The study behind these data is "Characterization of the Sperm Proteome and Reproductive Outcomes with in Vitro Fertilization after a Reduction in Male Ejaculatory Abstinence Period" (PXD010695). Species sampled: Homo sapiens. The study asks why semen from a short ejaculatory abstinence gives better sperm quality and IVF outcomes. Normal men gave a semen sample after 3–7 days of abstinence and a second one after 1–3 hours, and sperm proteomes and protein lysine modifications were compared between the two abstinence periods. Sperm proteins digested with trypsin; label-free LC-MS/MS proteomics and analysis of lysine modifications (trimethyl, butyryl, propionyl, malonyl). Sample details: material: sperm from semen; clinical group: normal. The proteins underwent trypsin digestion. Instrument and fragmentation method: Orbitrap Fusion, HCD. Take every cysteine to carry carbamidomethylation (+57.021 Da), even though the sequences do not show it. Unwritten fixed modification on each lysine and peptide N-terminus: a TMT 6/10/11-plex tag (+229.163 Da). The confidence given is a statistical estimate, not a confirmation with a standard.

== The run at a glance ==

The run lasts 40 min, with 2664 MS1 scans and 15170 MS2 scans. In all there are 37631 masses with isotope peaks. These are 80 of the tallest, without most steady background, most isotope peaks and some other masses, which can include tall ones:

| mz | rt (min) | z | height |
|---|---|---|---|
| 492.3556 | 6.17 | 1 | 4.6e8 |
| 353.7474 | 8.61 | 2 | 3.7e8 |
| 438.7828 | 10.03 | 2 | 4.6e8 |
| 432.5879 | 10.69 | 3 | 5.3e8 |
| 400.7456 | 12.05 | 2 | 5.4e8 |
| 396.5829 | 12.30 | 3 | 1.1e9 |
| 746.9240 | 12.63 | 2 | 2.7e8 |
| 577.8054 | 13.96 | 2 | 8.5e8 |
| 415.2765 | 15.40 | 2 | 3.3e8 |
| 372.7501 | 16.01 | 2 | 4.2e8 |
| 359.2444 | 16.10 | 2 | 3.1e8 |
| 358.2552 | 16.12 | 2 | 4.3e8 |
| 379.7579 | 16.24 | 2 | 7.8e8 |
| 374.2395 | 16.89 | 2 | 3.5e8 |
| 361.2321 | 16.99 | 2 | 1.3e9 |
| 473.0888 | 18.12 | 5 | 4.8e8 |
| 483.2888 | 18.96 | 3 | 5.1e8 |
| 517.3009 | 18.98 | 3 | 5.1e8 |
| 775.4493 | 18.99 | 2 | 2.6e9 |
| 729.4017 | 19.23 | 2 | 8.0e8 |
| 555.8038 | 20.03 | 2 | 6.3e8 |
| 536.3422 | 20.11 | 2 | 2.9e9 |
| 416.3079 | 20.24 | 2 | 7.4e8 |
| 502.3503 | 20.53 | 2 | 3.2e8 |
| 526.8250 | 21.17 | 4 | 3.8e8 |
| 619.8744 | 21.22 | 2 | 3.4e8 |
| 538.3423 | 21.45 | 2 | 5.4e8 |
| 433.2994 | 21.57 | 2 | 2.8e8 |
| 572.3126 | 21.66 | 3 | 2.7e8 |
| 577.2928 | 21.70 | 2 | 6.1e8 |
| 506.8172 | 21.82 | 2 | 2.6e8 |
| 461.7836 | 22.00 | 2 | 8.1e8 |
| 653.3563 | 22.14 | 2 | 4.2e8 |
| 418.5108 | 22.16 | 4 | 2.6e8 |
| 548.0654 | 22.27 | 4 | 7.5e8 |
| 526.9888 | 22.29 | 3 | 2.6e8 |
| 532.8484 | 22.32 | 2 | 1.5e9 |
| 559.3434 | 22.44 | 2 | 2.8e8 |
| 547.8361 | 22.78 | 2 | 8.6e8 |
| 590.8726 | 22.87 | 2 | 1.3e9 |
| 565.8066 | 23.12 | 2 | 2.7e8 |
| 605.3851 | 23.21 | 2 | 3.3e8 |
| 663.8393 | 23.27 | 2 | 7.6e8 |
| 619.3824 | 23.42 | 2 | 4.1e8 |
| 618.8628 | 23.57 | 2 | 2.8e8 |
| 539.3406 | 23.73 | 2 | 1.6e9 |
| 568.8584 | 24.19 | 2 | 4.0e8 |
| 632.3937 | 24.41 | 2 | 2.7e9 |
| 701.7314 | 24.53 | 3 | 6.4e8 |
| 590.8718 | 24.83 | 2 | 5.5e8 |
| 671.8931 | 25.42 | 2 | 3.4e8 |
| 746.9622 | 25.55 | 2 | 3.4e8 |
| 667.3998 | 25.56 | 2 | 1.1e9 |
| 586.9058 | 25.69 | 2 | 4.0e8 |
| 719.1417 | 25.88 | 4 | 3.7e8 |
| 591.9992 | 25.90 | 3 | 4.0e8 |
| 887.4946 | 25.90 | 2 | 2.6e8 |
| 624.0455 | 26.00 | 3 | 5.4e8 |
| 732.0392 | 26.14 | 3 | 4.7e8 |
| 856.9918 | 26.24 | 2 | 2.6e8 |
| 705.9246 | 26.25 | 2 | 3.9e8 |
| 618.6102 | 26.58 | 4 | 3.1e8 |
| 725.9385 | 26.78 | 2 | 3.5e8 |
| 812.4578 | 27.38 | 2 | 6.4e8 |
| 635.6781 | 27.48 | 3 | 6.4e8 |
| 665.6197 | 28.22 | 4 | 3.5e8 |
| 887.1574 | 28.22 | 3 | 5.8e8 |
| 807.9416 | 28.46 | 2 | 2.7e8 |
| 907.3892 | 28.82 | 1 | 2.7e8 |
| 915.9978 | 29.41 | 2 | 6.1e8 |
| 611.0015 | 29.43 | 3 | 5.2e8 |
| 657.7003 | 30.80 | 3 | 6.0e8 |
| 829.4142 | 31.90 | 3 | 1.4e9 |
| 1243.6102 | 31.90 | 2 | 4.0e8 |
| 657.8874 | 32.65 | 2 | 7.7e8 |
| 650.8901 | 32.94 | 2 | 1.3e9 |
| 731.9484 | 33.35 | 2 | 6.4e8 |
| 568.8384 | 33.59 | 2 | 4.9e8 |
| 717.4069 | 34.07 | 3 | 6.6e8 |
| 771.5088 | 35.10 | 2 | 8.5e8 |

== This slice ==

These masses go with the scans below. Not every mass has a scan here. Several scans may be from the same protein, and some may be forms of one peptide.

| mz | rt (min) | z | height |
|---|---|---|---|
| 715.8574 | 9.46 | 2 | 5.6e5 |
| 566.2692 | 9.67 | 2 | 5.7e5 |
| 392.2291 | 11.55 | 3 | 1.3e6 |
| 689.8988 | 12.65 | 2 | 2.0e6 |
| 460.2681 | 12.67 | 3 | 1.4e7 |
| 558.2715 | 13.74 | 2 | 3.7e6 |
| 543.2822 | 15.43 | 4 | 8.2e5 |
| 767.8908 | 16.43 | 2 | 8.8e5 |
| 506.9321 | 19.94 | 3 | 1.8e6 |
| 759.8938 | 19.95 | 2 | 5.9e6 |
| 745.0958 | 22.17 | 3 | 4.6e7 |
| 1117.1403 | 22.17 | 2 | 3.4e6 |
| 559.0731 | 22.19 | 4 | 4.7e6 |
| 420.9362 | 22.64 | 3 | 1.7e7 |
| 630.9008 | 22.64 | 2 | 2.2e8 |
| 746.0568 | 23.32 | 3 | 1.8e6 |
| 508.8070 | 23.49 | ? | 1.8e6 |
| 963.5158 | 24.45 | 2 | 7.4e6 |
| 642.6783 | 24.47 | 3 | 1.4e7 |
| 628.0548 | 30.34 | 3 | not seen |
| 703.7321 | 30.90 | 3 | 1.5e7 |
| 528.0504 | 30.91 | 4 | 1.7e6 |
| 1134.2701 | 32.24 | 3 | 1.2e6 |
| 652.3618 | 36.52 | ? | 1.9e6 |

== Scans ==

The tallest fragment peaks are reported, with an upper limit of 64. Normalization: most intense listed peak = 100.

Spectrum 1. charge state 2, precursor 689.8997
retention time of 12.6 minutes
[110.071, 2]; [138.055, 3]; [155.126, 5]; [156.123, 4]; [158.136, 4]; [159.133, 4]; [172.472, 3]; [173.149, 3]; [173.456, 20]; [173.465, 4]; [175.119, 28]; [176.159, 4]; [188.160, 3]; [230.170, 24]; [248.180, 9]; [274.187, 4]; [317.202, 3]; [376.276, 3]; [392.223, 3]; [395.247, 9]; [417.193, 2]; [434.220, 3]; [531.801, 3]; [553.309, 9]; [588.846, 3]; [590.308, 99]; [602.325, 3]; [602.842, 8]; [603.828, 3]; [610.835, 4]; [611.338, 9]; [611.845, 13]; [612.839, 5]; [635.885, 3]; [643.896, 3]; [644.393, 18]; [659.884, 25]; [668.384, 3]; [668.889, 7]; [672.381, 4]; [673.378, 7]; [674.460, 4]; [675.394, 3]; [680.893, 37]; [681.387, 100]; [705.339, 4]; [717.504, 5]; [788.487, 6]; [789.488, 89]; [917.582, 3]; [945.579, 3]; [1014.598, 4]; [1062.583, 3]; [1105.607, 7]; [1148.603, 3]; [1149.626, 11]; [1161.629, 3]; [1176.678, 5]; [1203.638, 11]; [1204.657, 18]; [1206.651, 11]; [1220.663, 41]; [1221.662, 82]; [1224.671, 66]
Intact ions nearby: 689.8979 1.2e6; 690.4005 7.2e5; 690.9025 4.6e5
Putative peptide: SKDGVCVR (confidence 0.99)
Fragment annotation:
681.387: p-NH3++
590.308: y5
789.488: b3
680.893: p-H2O++
175.119: y1
230.170: tag ion
553.309: b6++
602.842: b7++
1105.607: b6
274.187: y2
705.339: y6
674.460: b2
317.202: b1
945.579: b5
917.582: a5
531.801: y7++
434.220: y3
417.193: y3-NH3

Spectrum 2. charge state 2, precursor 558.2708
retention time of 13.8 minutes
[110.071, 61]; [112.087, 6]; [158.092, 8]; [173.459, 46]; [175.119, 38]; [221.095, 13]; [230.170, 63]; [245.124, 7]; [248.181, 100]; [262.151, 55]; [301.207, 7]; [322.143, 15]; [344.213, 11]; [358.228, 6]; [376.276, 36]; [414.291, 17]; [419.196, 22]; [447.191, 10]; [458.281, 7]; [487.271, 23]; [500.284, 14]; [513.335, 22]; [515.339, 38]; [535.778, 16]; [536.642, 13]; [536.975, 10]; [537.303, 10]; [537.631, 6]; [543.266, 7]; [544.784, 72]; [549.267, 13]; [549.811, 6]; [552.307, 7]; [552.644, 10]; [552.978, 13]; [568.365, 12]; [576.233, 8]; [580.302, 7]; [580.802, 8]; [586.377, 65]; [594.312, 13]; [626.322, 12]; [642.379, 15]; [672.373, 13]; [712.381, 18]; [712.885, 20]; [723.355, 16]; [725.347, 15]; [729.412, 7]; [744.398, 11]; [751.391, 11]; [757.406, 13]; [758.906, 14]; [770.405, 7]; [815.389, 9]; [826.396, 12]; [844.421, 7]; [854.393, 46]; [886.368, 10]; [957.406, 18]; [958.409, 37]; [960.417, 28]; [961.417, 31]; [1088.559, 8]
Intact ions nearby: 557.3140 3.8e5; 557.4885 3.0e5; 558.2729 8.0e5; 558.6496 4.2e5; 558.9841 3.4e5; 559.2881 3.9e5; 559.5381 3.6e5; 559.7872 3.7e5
Putative peptide: NYSMESR (confidence 0.98)
Fragment annotation:
230.170: tag ion
262.151: y2
854.393: b5
175.119: y1
725.347: b4
549.267: p-H2O++
594.312: b3
826.396: a5
344.213: b1
158.092: y1-NH3
245.124: y2-NH3
112.087: immonium R-NH3

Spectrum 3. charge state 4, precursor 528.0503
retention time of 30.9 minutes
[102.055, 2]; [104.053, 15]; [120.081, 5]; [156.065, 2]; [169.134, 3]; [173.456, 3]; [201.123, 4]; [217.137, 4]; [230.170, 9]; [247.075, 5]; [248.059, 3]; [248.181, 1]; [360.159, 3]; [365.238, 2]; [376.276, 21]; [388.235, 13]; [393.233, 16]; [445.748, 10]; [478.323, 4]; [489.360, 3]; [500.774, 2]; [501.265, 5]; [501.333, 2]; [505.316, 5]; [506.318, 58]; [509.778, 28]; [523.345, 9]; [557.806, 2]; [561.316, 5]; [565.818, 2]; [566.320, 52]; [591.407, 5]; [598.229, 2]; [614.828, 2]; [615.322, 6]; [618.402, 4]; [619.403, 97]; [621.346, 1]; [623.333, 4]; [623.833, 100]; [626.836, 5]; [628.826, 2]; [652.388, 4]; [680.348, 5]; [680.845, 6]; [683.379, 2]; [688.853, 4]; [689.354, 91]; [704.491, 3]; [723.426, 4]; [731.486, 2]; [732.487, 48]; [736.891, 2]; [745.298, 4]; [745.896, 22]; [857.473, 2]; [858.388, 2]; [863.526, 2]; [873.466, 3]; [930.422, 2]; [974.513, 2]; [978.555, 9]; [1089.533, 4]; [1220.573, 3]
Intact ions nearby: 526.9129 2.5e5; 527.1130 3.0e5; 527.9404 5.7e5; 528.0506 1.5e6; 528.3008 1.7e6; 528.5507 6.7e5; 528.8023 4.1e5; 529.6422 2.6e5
Putative peptide: YLLLMDLQDRNEK (confidence 0.99)
Fragment annotation:
623.833: y8++
619.403: b3
689.354: y9++
506.318: b2
566.320: y7++
732.487: b4
509.778: y6++
745.896: y10++
376.276: y1
393.233: b1
104.053: immonium M
388.235: y4++
445.748: y5++
230.170: tag ion
978.555: b6
680.845: y9-NH3++
615.322: y8-NH3++
591.407: a3
501.265: y6-NH3++
247.075: internal MD
505.316: y2
680.348: y9-H2O++
478.323: a2
360.159: internal LMD
873.466: y5-NH3
704.491: a4
614.828: y8-H2O++
863.526: b5
365.238: a1
102.055: immonium E
557.806: y7-NH3++
500.774: y6-H2O++
736.891: y10-H2O++

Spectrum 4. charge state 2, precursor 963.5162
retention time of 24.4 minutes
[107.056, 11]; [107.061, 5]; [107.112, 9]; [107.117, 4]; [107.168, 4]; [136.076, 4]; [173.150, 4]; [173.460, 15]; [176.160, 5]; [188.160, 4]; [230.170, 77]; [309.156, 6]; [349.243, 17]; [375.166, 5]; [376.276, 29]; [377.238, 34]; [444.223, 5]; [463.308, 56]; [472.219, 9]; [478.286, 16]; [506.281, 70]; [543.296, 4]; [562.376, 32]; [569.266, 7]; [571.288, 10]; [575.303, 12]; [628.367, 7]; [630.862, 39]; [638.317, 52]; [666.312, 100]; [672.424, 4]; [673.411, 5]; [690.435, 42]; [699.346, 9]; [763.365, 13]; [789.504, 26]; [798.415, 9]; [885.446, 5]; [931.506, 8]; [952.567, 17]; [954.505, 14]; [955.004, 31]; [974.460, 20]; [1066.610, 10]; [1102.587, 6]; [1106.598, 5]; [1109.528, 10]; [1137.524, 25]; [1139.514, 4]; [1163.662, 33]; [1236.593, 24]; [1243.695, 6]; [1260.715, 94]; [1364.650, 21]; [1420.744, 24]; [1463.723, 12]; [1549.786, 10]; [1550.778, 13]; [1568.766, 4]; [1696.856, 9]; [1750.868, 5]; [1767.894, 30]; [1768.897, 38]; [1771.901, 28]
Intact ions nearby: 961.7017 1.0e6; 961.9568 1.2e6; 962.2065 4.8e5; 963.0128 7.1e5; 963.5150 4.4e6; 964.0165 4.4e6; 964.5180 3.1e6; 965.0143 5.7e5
Putative peptide: FECPPNYVQVSK (confidence 0.99)
Fragment annotation:
666.312: b3
1260.715: y9
230.170: tag ion
506.281: b2
463.308: y2
638.317: a3
690.435: y4
630.862: y9++
377.238: b1
1163.662: y8
562.376: y3
955.004: p-NH3++
376.276: y1
789.504: y5
1137.524: b7
1236.593: b8
1420.744: y10
1364.650: b9
974.460: b6
349.243: a1
952.567: y6
478.286: a2
954.505: p-H2O++
763.365: b4
1550.778: y11 13C
1463.723: b10
1549.786: y11
1109.528: a7
571.288: internal PPNYV
1066.610: y7
699.346: internal PPNYVQ
472.219: internal PPNY
1243.695: y9-NH3
309.156: internal PPN
673.411: y4-NH3
375.166: internal PNY
136.076: immonium Y
672.424: y4-H2O

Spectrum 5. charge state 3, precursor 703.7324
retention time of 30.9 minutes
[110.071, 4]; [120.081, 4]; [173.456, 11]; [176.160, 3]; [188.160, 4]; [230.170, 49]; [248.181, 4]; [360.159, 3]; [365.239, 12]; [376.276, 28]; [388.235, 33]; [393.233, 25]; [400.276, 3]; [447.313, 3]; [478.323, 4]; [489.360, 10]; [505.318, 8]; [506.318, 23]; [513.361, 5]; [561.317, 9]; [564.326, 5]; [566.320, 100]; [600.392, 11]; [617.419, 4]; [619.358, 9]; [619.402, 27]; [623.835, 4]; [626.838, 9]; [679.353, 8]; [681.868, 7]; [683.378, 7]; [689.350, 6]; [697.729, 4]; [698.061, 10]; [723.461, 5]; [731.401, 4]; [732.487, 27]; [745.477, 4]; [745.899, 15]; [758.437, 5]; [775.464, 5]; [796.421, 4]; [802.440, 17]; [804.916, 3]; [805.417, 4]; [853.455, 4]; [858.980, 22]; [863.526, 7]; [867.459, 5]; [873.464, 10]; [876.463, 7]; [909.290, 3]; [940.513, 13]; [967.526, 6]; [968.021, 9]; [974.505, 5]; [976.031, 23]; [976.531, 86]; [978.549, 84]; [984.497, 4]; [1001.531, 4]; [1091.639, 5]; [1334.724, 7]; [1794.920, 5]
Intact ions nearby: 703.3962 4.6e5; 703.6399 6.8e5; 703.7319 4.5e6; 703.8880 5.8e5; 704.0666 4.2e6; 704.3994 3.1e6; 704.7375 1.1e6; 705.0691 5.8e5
Same neutral mass as scan 3, in a different charge state and at about the same time. Shared peaks include scan 3's b6, y1, y2, y4++, y7++, y8++, y9++ and y10++.
Putative peptide: YLLLMDLQDRNEK (confidence 0.99)
Fragment annotation:
566.320: y7++
978.549: b6
230.170: tag ion
388.235: y4++
376.276: y1
619.402: b3
732.487: b4
393.233: b1
506.318: b2
858.980: y12++
802.440: y11++
745.899: y10++
365.239: a1
873.464: y5-NH3
698.061: p-NH3+++
619.358: y3
505.318: y2
863.526: b5
1334.724: b9
689.350: y9++
867.459: b12++
1091.639: b7
775.464: y4
758.437: y4-NH3
1001.531: y6-NH3
697.729: p-H2O+++
623.835: y8++
478.323: a2
360.159: internal LMD

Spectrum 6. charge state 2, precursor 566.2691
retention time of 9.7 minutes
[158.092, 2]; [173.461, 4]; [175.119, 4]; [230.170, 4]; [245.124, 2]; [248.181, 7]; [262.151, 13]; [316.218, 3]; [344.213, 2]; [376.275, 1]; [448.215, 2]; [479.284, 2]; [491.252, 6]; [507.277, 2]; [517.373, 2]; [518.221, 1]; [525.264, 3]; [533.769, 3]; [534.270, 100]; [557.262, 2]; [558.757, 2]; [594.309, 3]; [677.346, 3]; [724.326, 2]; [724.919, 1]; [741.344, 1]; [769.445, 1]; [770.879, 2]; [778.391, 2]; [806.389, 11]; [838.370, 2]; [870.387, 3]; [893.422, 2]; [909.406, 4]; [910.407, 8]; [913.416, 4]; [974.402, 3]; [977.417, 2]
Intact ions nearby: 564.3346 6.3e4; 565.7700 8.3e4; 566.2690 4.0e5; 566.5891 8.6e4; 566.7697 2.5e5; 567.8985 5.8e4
Compared with scan 2, the neutral mass is about 16.00 Da heavier. The peaks in common include scan 2's b1, b3, y1 and y2. Moved by the same mass: scan 2's b4 to 741.344, b5 to 870.387.
Putative peptide: NYSM(+15.99)ESR (confidence 0.99)
Fragment annotation:
534.270: p-CH4SO++
262.151: y2
806.389: b5-CH4SO
175.119: y1
230.170: tag ion
316.218: a1
870.387: b5
677.346: b4-CH4SO
594.309: b3
245.124: y2-NH3
479.284: a2
344.213: b1
507.277: b2
158.092: y1-NH3
557.262: p-H2O++
724.326: y6-CH4SO
893.422: b6-CH4SO
741.344: b4

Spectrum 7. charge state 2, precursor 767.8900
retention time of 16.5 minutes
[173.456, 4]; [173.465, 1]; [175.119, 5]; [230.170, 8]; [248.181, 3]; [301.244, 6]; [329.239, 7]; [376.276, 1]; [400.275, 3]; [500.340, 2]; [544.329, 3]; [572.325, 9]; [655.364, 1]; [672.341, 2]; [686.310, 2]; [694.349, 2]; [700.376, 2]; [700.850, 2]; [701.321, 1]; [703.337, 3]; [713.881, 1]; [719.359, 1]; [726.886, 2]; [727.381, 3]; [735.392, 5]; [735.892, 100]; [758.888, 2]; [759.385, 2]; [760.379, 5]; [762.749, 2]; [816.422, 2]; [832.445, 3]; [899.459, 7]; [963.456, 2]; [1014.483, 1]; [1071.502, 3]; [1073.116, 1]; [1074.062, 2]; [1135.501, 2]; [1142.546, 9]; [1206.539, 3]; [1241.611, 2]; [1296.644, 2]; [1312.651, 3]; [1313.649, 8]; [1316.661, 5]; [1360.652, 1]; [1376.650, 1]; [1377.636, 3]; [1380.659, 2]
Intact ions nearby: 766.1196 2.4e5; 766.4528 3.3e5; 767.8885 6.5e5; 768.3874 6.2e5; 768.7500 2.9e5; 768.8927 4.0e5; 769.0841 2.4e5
Putative peptide: VAGDM(+15.99)LPNSTER (confidence 0.99)
Fragment annotation:
735.892: p-CH4SO++
1142.546: y11-CH4SO
572.325: b4
230.170: tag ion
899.459: y8-CH4SO
329.239: b1
301.244: a1
175.119: y1
1071.502: y10-CH4SO
703.337: y6
832.445: b6
544.329: a4
400.275: b2
1206.539: y11
759.385: p-H2O++ 13C
963.456: y8
686.310: y6-NH3
758.888: p-H2O++
1135.501: y10
816.422: y7
719.359: b5
1360.652: b11
655.364: b5-CH4SO
1014.483: y9-CH4SO

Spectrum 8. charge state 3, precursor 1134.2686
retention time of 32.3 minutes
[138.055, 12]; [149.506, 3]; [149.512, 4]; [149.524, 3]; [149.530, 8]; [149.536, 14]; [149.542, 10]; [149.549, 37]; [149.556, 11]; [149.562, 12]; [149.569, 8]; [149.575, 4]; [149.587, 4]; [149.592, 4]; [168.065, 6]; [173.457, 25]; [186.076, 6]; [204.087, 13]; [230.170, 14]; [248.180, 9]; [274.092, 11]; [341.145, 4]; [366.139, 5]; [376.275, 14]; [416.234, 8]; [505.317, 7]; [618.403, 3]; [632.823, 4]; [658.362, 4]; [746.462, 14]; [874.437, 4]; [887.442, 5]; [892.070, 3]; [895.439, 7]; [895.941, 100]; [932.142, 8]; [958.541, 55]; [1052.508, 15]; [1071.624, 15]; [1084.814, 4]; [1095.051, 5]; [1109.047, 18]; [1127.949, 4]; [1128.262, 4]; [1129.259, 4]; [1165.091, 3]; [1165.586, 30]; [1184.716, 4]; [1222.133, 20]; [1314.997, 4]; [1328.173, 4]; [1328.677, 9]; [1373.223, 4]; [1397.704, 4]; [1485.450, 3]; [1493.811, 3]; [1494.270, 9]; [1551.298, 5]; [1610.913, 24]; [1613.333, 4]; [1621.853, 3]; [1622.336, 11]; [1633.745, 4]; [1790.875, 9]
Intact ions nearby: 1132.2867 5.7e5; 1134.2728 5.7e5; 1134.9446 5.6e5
Putative peptide: ADLESESFRPNLSDPSELLLPDQIEK (confidence 0.99)
Fragment annotation:
895.941: b14++
958.541: y6
1165.586: b19++
1610.913: y12
1222.133: b20++
1109.047: b18++
1071.624: y7
1052.508: b17++
376.275: y1
746.462: y4
230.170: tag ion
1328.677: b22++ 13C
1790.875: b14
416.234: b2
505.317: y2
1128.262: p-H2O+++
1328.173: b22++
658.362: b4
341.145: internal PDQ
1184.716: y8
874.437: b6
632.823: b9++
618.403: y3

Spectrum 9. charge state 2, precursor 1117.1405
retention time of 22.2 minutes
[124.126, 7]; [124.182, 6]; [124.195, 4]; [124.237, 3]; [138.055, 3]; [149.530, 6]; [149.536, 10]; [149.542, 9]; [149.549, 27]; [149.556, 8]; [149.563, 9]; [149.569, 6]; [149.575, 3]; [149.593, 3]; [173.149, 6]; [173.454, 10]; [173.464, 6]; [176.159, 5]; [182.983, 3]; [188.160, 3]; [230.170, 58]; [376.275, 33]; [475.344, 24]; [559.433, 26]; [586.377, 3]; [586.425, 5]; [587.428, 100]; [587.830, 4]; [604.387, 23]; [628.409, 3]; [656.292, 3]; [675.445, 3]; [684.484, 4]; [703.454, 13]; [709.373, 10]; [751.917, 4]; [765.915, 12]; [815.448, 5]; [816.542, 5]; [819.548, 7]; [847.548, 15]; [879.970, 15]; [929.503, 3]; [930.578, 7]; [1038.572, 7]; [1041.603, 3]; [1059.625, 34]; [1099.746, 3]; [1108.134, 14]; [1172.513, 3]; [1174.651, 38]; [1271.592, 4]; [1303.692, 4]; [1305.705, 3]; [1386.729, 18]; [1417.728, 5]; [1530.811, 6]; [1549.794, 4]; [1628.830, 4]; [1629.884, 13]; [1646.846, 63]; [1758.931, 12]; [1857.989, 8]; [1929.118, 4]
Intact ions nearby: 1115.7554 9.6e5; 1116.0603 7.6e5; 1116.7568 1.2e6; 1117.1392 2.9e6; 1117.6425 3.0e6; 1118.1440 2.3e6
Putative peptide: KPYPDDENLVEVK (confidence 0.99)
Fragment annotation:
587.428: b1
1646.846: y12
230.170: tag ion
1174.651: b6
1059.625: b5
376.275: y1
559.433: a1
475.344: y2
604.387: y3
1386.729: y10
879.970: b11++
847.548: b3
1108.134: p-H2O++
703.454: y4
1629.884: b10
765.915: b9++
1758.931: b11
709.373: b8++
1857.989: b12
819.548: a3
930.578: y6
1530.811: b9
816.542: y5
1417.728: b8
815.448: b10++
1303.692: b7
1628.830: y12-H2O
1549.794: y11
684.484: b2
587.830: b6++
929.503: b12++
586.377: y3-H2O

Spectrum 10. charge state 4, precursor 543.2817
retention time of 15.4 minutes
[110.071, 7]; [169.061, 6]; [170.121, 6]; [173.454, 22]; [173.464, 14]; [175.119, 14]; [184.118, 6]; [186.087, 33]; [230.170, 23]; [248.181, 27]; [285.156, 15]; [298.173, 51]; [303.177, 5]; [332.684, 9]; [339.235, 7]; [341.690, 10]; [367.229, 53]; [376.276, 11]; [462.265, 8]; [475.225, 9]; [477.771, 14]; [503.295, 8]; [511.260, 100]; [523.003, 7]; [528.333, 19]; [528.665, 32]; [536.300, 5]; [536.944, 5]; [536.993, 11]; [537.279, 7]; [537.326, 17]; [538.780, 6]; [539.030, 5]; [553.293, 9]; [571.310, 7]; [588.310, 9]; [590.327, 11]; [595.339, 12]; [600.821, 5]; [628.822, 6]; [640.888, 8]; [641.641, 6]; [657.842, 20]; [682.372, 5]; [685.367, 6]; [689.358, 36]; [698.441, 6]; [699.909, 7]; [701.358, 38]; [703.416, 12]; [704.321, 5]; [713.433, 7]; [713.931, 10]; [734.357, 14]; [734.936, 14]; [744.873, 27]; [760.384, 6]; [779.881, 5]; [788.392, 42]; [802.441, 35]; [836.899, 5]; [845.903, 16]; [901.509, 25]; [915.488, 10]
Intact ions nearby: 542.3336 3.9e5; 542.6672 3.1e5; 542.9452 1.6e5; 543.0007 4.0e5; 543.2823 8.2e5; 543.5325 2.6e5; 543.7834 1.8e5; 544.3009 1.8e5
Putative peptide: HLDSSSNERPDISSIQR (confidence 0.99)
Fragment annotation:
367.229: b1
298.173: b3++
788.392: y14++
701.358: y12++
744.873: y13++
230.170: tag ion
657.842: y11++
845.903: y15++
175.119: y1
734.357: b11++
595.339: b3
703.416: y6
590.327: y5
915.488: y8
341.690: b4++
332.684: b4-H2O++
503.295: y4
110.071: immonium H
339.235: a1
184.118: b1++
538.780: p-H2O++++
303.177: y2
539.030: p-NH3++++
836.899: y15-H2O++
600.821: y10++
536.300: y9++
779.881: y14-NH3++
682.372: b4

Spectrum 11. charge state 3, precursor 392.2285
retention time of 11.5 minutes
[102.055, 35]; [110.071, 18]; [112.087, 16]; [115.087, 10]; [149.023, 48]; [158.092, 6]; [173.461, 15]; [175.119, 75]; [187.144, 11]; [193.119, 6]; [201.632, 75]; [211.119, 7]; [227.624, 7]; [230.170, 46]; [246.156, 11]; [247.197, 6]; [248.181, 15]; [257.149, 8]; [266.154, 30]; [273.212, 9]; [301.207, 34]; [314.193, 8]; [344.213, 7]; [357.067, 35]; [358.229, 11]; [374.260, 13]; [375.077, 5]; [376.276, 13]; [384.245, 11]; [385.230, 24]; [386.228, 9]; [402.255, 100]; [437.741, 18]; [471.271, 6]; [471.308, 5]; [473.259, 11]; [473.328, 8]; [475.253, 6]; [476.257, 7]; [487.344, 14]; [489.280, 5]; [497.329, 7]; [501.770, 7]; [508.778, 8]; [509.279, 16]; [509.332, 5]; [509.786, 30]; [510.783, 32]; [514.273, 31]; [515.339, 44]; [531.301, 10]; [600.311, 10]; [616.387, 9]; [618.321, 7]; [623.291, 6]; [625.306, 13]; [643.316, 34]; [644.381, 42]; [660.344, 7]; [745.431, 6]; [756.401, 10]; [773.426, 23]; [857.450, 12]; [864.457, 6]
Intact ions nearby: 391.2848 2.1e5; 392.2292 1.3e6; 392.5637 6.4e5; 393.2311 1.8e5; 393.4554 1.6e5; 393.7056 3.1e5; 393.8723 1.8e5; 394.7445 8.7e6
Putative peptide: ATLEEARR (confidence 0.99)
Fragment annotation:
402.255: b2
201.632: y3++
175.119: y1
230.170: tag ion
515.339: b3
644.381: b4
102.055: immonium E
301.207: b1
643.316: y5-NH3
514.273: y4-NH3
266.154: y4++
385.230: y3-NH3
773.426: b5
437.741: y7++
112.087: immonium R-NH3
487.344: a3
374.260: a2
857.450: y7-NH3
384.245: b2-H2O
756.401: y6-NH3
531.301: y4
273.212: a1
616.387: a4
386.228: p-H2O+++
314.193: y2-NH3
257.149: y4-H2O++
660.344: y5
497.329: b3-H2O
193.119: y3-NH3++
158.092: y1-NH3
745.431: a5

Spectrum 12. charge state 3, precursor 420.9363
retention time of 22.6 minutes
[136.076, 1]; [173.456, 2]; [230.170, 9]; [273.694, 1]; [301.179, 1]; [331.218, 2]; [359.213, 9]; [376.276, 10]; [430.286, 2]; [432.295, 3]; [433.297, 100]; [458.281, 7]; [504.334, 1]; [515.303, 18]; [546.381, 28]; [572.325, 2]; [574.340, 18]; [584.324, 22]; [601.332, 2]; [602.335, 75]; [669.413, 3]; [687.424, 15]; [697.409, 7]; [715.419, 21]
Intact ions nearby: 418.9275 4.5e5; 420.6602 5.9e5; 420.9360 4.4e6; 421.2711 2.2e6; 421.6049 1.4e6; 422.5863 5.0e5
Putative peptide: EVGSIIGK (confidence 0.99)
Fragment annotation:
433.297: y2
602.335: b4
546.381: y3
584.324: b4-H2O
715.419: b5
574.340: a4
515.303: b3
687.424: a5
376.276: y1
359.213: b1
230.170: tag ion
458.281: b2
697.409: b5-H2O
331.218: a1
430.286: a2
273.694: y3++

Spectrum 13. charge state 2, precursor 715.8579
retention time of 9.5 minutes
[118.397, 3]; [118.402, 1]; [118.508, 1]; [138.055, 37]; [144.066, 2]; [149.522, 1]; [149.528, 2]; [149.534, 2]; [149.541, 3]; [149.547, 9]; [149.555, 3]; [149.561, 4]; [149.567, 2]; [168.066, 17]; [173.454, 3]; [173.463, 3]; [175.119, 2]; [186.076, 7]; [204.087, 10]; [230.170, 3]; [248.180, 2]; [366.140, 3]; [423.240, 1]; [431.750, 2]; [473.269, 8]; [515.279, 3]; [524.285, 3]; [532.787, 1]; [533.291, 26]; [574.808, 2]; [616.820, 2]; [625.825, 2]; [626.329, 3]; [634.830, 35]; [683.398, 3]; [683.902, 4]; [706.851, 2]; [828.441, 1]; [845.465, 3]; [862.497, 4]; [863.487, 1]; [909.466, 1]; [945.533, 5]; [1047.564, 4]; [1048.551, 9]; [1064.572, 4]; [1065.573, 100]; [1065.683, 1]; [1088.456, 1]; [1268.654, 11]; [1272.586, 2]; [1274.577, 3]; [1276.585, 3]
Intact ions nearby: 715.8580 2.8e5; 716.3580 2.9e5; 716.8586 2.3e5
Putative peptide: not identified

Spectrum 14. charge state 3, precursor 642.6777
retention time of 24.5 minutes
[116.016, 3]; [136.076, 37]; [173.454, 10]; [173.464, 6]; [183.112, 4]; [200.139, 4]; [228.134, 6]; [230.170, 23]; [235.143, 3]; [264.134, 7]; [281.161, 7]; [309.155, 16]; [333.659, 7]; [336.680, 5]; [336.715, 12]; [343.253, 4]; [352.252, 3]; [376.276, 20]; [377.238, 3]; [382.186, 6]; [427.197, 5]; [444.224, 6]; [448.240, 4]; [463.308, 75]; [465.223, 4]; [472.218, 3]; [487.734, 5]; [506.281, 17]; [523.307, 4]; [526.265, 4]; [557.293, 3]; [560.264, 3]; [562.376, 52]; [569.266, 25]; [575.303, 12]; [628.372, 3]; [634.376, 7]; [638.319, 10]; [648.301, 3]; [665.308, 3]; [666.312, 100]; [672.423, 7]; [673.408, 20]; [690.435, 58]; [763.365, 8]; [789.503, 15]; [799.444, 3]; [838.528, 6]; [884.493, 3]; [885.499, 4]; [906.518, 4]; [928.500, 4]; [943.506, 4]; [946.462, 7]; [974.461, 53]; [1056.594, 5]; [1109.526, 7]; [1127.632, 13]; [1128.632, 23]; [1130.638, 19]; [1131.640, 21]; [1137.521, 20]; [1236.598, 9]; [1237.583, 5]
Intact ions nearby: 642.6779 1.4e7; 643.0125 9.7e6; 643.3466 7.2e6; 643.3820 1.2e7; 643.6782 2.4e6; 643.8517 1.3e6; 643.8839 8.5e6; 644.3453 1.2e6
The same neutral mass as scan 4, at another charge and at about the same time. Recurring here: scan 4's b6, b7, b8, y1, y2, y3, y4 and y5.
Putative peptide: FECPPNYVQVSK (confidence 0.99)
Fragment annotation:
666.312: b3
463.308: y2
690.435: y4
974.461: b6
562.376: y3
136.076: immonium Y
230.170: tag ion
376.276: y1
673.408: y4-NH3
1137.521: b7
506.281: b2
309.155: internal PPN
789.503: y5
336.715: y4-H2O++
638.319: a3
1236.598: b8
763.365: b4
1109.526: a7
946.462: a6
672.423: y4-H2O
228.134: internal VQ
200.139: internal VQ-CO
377.238: b1
472.218: internal PPNY
648.301: b3-H2O

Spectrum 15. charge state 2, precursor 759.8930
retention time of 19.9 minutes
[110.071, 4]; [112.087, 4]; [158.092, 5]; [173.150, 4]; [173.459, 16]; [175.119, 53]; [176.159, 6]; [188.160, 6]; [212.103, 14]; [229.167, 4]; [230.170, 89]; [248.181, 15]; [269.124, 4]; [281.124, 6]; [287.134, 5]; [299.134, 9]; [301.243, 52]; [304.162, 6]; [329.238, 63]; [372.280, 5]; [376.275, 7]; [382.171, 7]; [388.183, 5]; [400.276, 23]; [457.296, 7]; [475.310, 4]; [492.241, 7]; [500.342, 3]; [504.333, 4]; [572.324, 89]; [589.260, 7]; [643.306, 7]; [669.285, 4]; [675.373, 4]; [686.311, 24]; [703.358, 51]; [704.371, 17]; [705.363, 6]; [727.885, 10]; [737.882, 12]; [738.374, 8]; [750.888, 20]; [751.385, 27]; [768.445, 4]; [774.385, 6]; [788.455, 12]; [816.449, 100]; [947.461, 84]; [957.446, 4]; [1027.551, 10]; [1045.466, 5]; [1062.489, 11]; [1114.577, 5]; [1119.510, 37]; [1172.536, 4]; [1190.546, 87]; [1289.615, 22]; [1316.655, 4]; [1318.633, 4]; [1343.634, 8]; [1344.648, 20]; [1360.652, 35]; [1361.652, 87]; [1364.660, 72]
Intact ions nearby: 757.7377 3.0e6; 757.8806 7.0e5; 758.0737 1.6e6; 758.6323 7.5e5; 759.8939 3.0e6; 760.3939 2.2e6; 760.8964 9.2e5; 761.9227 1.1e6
Compared with scan 7, this peptide measures about 15.99 Da lighter. Shared peaks include scan 7's b1, b2, b4 and y1. Shifted by that mass: scan 7's b5 to 703.358, b6 to 816.449, y8 to 947.461, y10 to 1119.510, y11 to 1190.546.
Putative peptide: VAGDMLPNSTER (confidence 0.99)
Fragment annotation:
816.449: b6
572.324: b4
230.170: tag ion
1190.546: y11
947.461: y8
329.238: b1
175.119: y1
301.243: a1
703.358: b5
1119.510: y10
751.385: p-NH3++
686.311: y6-NH3
400.276: b2
750.888: p-H2O++
212.103: internal PN
788.455: a6
1062.489: y9
1027.551: b8
299.134: internal PNS
492.241: y4
589.260: y5-NH3
457.296: b3
304.162: y2
281.124: internal PNS-H2O
372.280: a2
287.134: y2-NH3
1114.577: b9
388.183: y3-NH3
1045.466: y9-NH3
158.092: y1-NH3
1172.536: y11-H2O
675.373: a5
112.087: immonium R-NH3

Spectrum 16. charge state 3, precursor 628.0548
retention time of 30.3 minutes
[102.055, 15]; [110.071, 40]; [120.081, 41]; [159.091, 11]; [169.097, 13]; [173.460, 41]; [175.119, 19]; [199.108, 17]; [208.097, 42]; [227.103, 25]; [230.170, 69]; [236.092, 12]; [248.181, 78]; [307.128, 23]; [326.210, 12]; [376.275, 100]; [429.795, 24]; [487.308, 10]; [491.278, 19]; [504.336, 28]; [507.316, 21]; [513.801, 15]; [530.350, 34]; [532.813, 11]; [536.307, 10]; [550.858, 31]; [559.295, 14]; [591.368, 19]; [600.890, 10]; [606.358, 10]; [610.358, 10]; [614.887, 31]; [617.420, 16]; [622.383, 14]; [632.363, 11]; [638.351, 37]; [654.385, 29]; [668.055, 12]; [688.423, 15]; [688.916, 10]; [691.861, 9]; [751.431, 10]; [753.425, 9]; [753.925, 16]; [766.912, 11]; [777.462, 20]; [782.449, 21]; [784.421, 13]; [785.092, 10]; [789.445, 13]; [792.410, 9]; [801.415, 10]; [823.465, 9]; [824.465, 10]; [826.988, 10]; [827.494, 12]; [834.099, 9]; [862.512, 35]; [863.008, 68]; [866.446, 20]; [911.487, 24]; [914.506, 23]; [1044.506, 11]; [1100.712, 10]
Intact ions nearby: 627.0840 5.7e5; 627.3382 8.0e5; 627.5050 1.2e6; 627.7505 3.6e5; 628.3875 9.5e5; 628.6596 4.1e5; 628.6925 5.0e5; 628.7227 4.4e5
Putative peptide: VKATIEQFMK (confidence 0.99)
Fragment annotation:
376.275: y1
230.170: tag ion
120.081: immonium F
530.350: internal KAT
614.887: b7++
550.858: b6++
654.385: y3
911.487: y5
429.795: b4++
507.316: y2
782.449: y4
777.462: y9++
688.423: b8++
102.055: immonium E
622.383: p-NH3+++
1100.712: b6

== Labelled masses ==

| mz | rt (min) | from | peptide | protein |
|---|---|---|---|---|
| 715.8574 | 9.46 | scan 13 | no label | - |
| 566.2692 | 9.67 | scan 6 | NYSM(+15.99)ESR | TTC39A |
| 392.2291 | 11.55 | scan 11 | ATLEEARR | NPEPPS |
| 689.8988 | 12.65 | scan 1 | SKDGVCVR | NPEPPS |
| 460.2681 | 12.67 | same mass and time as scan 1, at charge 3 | SKDGVCVR | NPEPPS |
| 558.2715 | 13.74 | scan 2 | NYSMESR | TTC39A |
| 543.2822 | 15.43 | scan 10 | HLDSSSNERPDISSIQR | NT5C2 |
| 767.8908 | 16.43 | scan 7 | VAGDM(+15.99)LPNSTER | PCBP1 (or a close relative) |
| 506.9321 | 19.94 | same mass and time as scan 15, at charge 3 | VAGDMLPNSTER | PCBP1 (or a close relative) |
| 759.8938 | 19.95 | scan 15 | VAGDMLPNSTER | PCBP1 (or a close relative) |
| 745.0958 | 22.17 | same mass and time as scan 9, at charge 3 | KPYPDDENLVEVK | NPEPPS (or a close relative) |
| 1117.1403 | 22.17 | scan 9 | KPYPDDENLVEVK | NPEPPS (or a close relative) |
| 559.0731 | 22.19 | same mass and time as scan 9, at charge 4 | KPYPDDENLVEVK | NPEPPS (or a close relative) |
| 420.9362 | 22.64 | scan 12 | EVGSIIGK | PCBP1 (or a close relative) |
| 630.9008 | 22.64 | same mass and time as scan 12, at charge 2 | EVGSIIGK | PCBP1 (or a close relative) |
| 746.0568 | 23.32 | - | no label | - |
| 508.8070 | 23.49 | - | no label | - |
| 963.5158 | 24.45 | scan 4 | FECPPNYVQVSK | FBLN2 |
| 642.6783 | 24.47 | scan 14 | FECPPNYVQVSK | FBLN2 |
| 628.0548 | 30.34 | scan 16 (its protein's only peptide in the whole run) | VKATIEQFMK | BAG1 (rests on one peptide) |
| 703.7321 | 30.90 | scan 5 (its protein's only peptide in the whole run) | YLLLMDLQDRNEK | ME1 (rests on one peptide) |
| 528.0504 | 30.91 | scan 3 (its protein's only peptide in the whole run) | YLLLMDLQDRNEK | ME1 (rests on one peptide) |
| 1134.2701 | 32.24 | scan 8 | ADLESESFRPNLSDPSELLLPDQIEK | OXR1 |
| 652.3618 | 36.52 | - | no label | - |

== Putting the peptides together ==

- Scans 1, 9 and 11: 3 peptides of Puromycin-sensitive aminopeptidase (NPEPPS, P55786). These scans cover residues 222-234, 260-267 and 720-727 of its 919 residues. 1 of the peptides could also come from a close relative.
- Scans 7, 12 and 15: 2 peptides of Poly(rC)-binding protein 1 (PCBP1, Q15365). These scans cover residues 24-31 and 133-144 of its 356 residues. Each could also come from a close relative.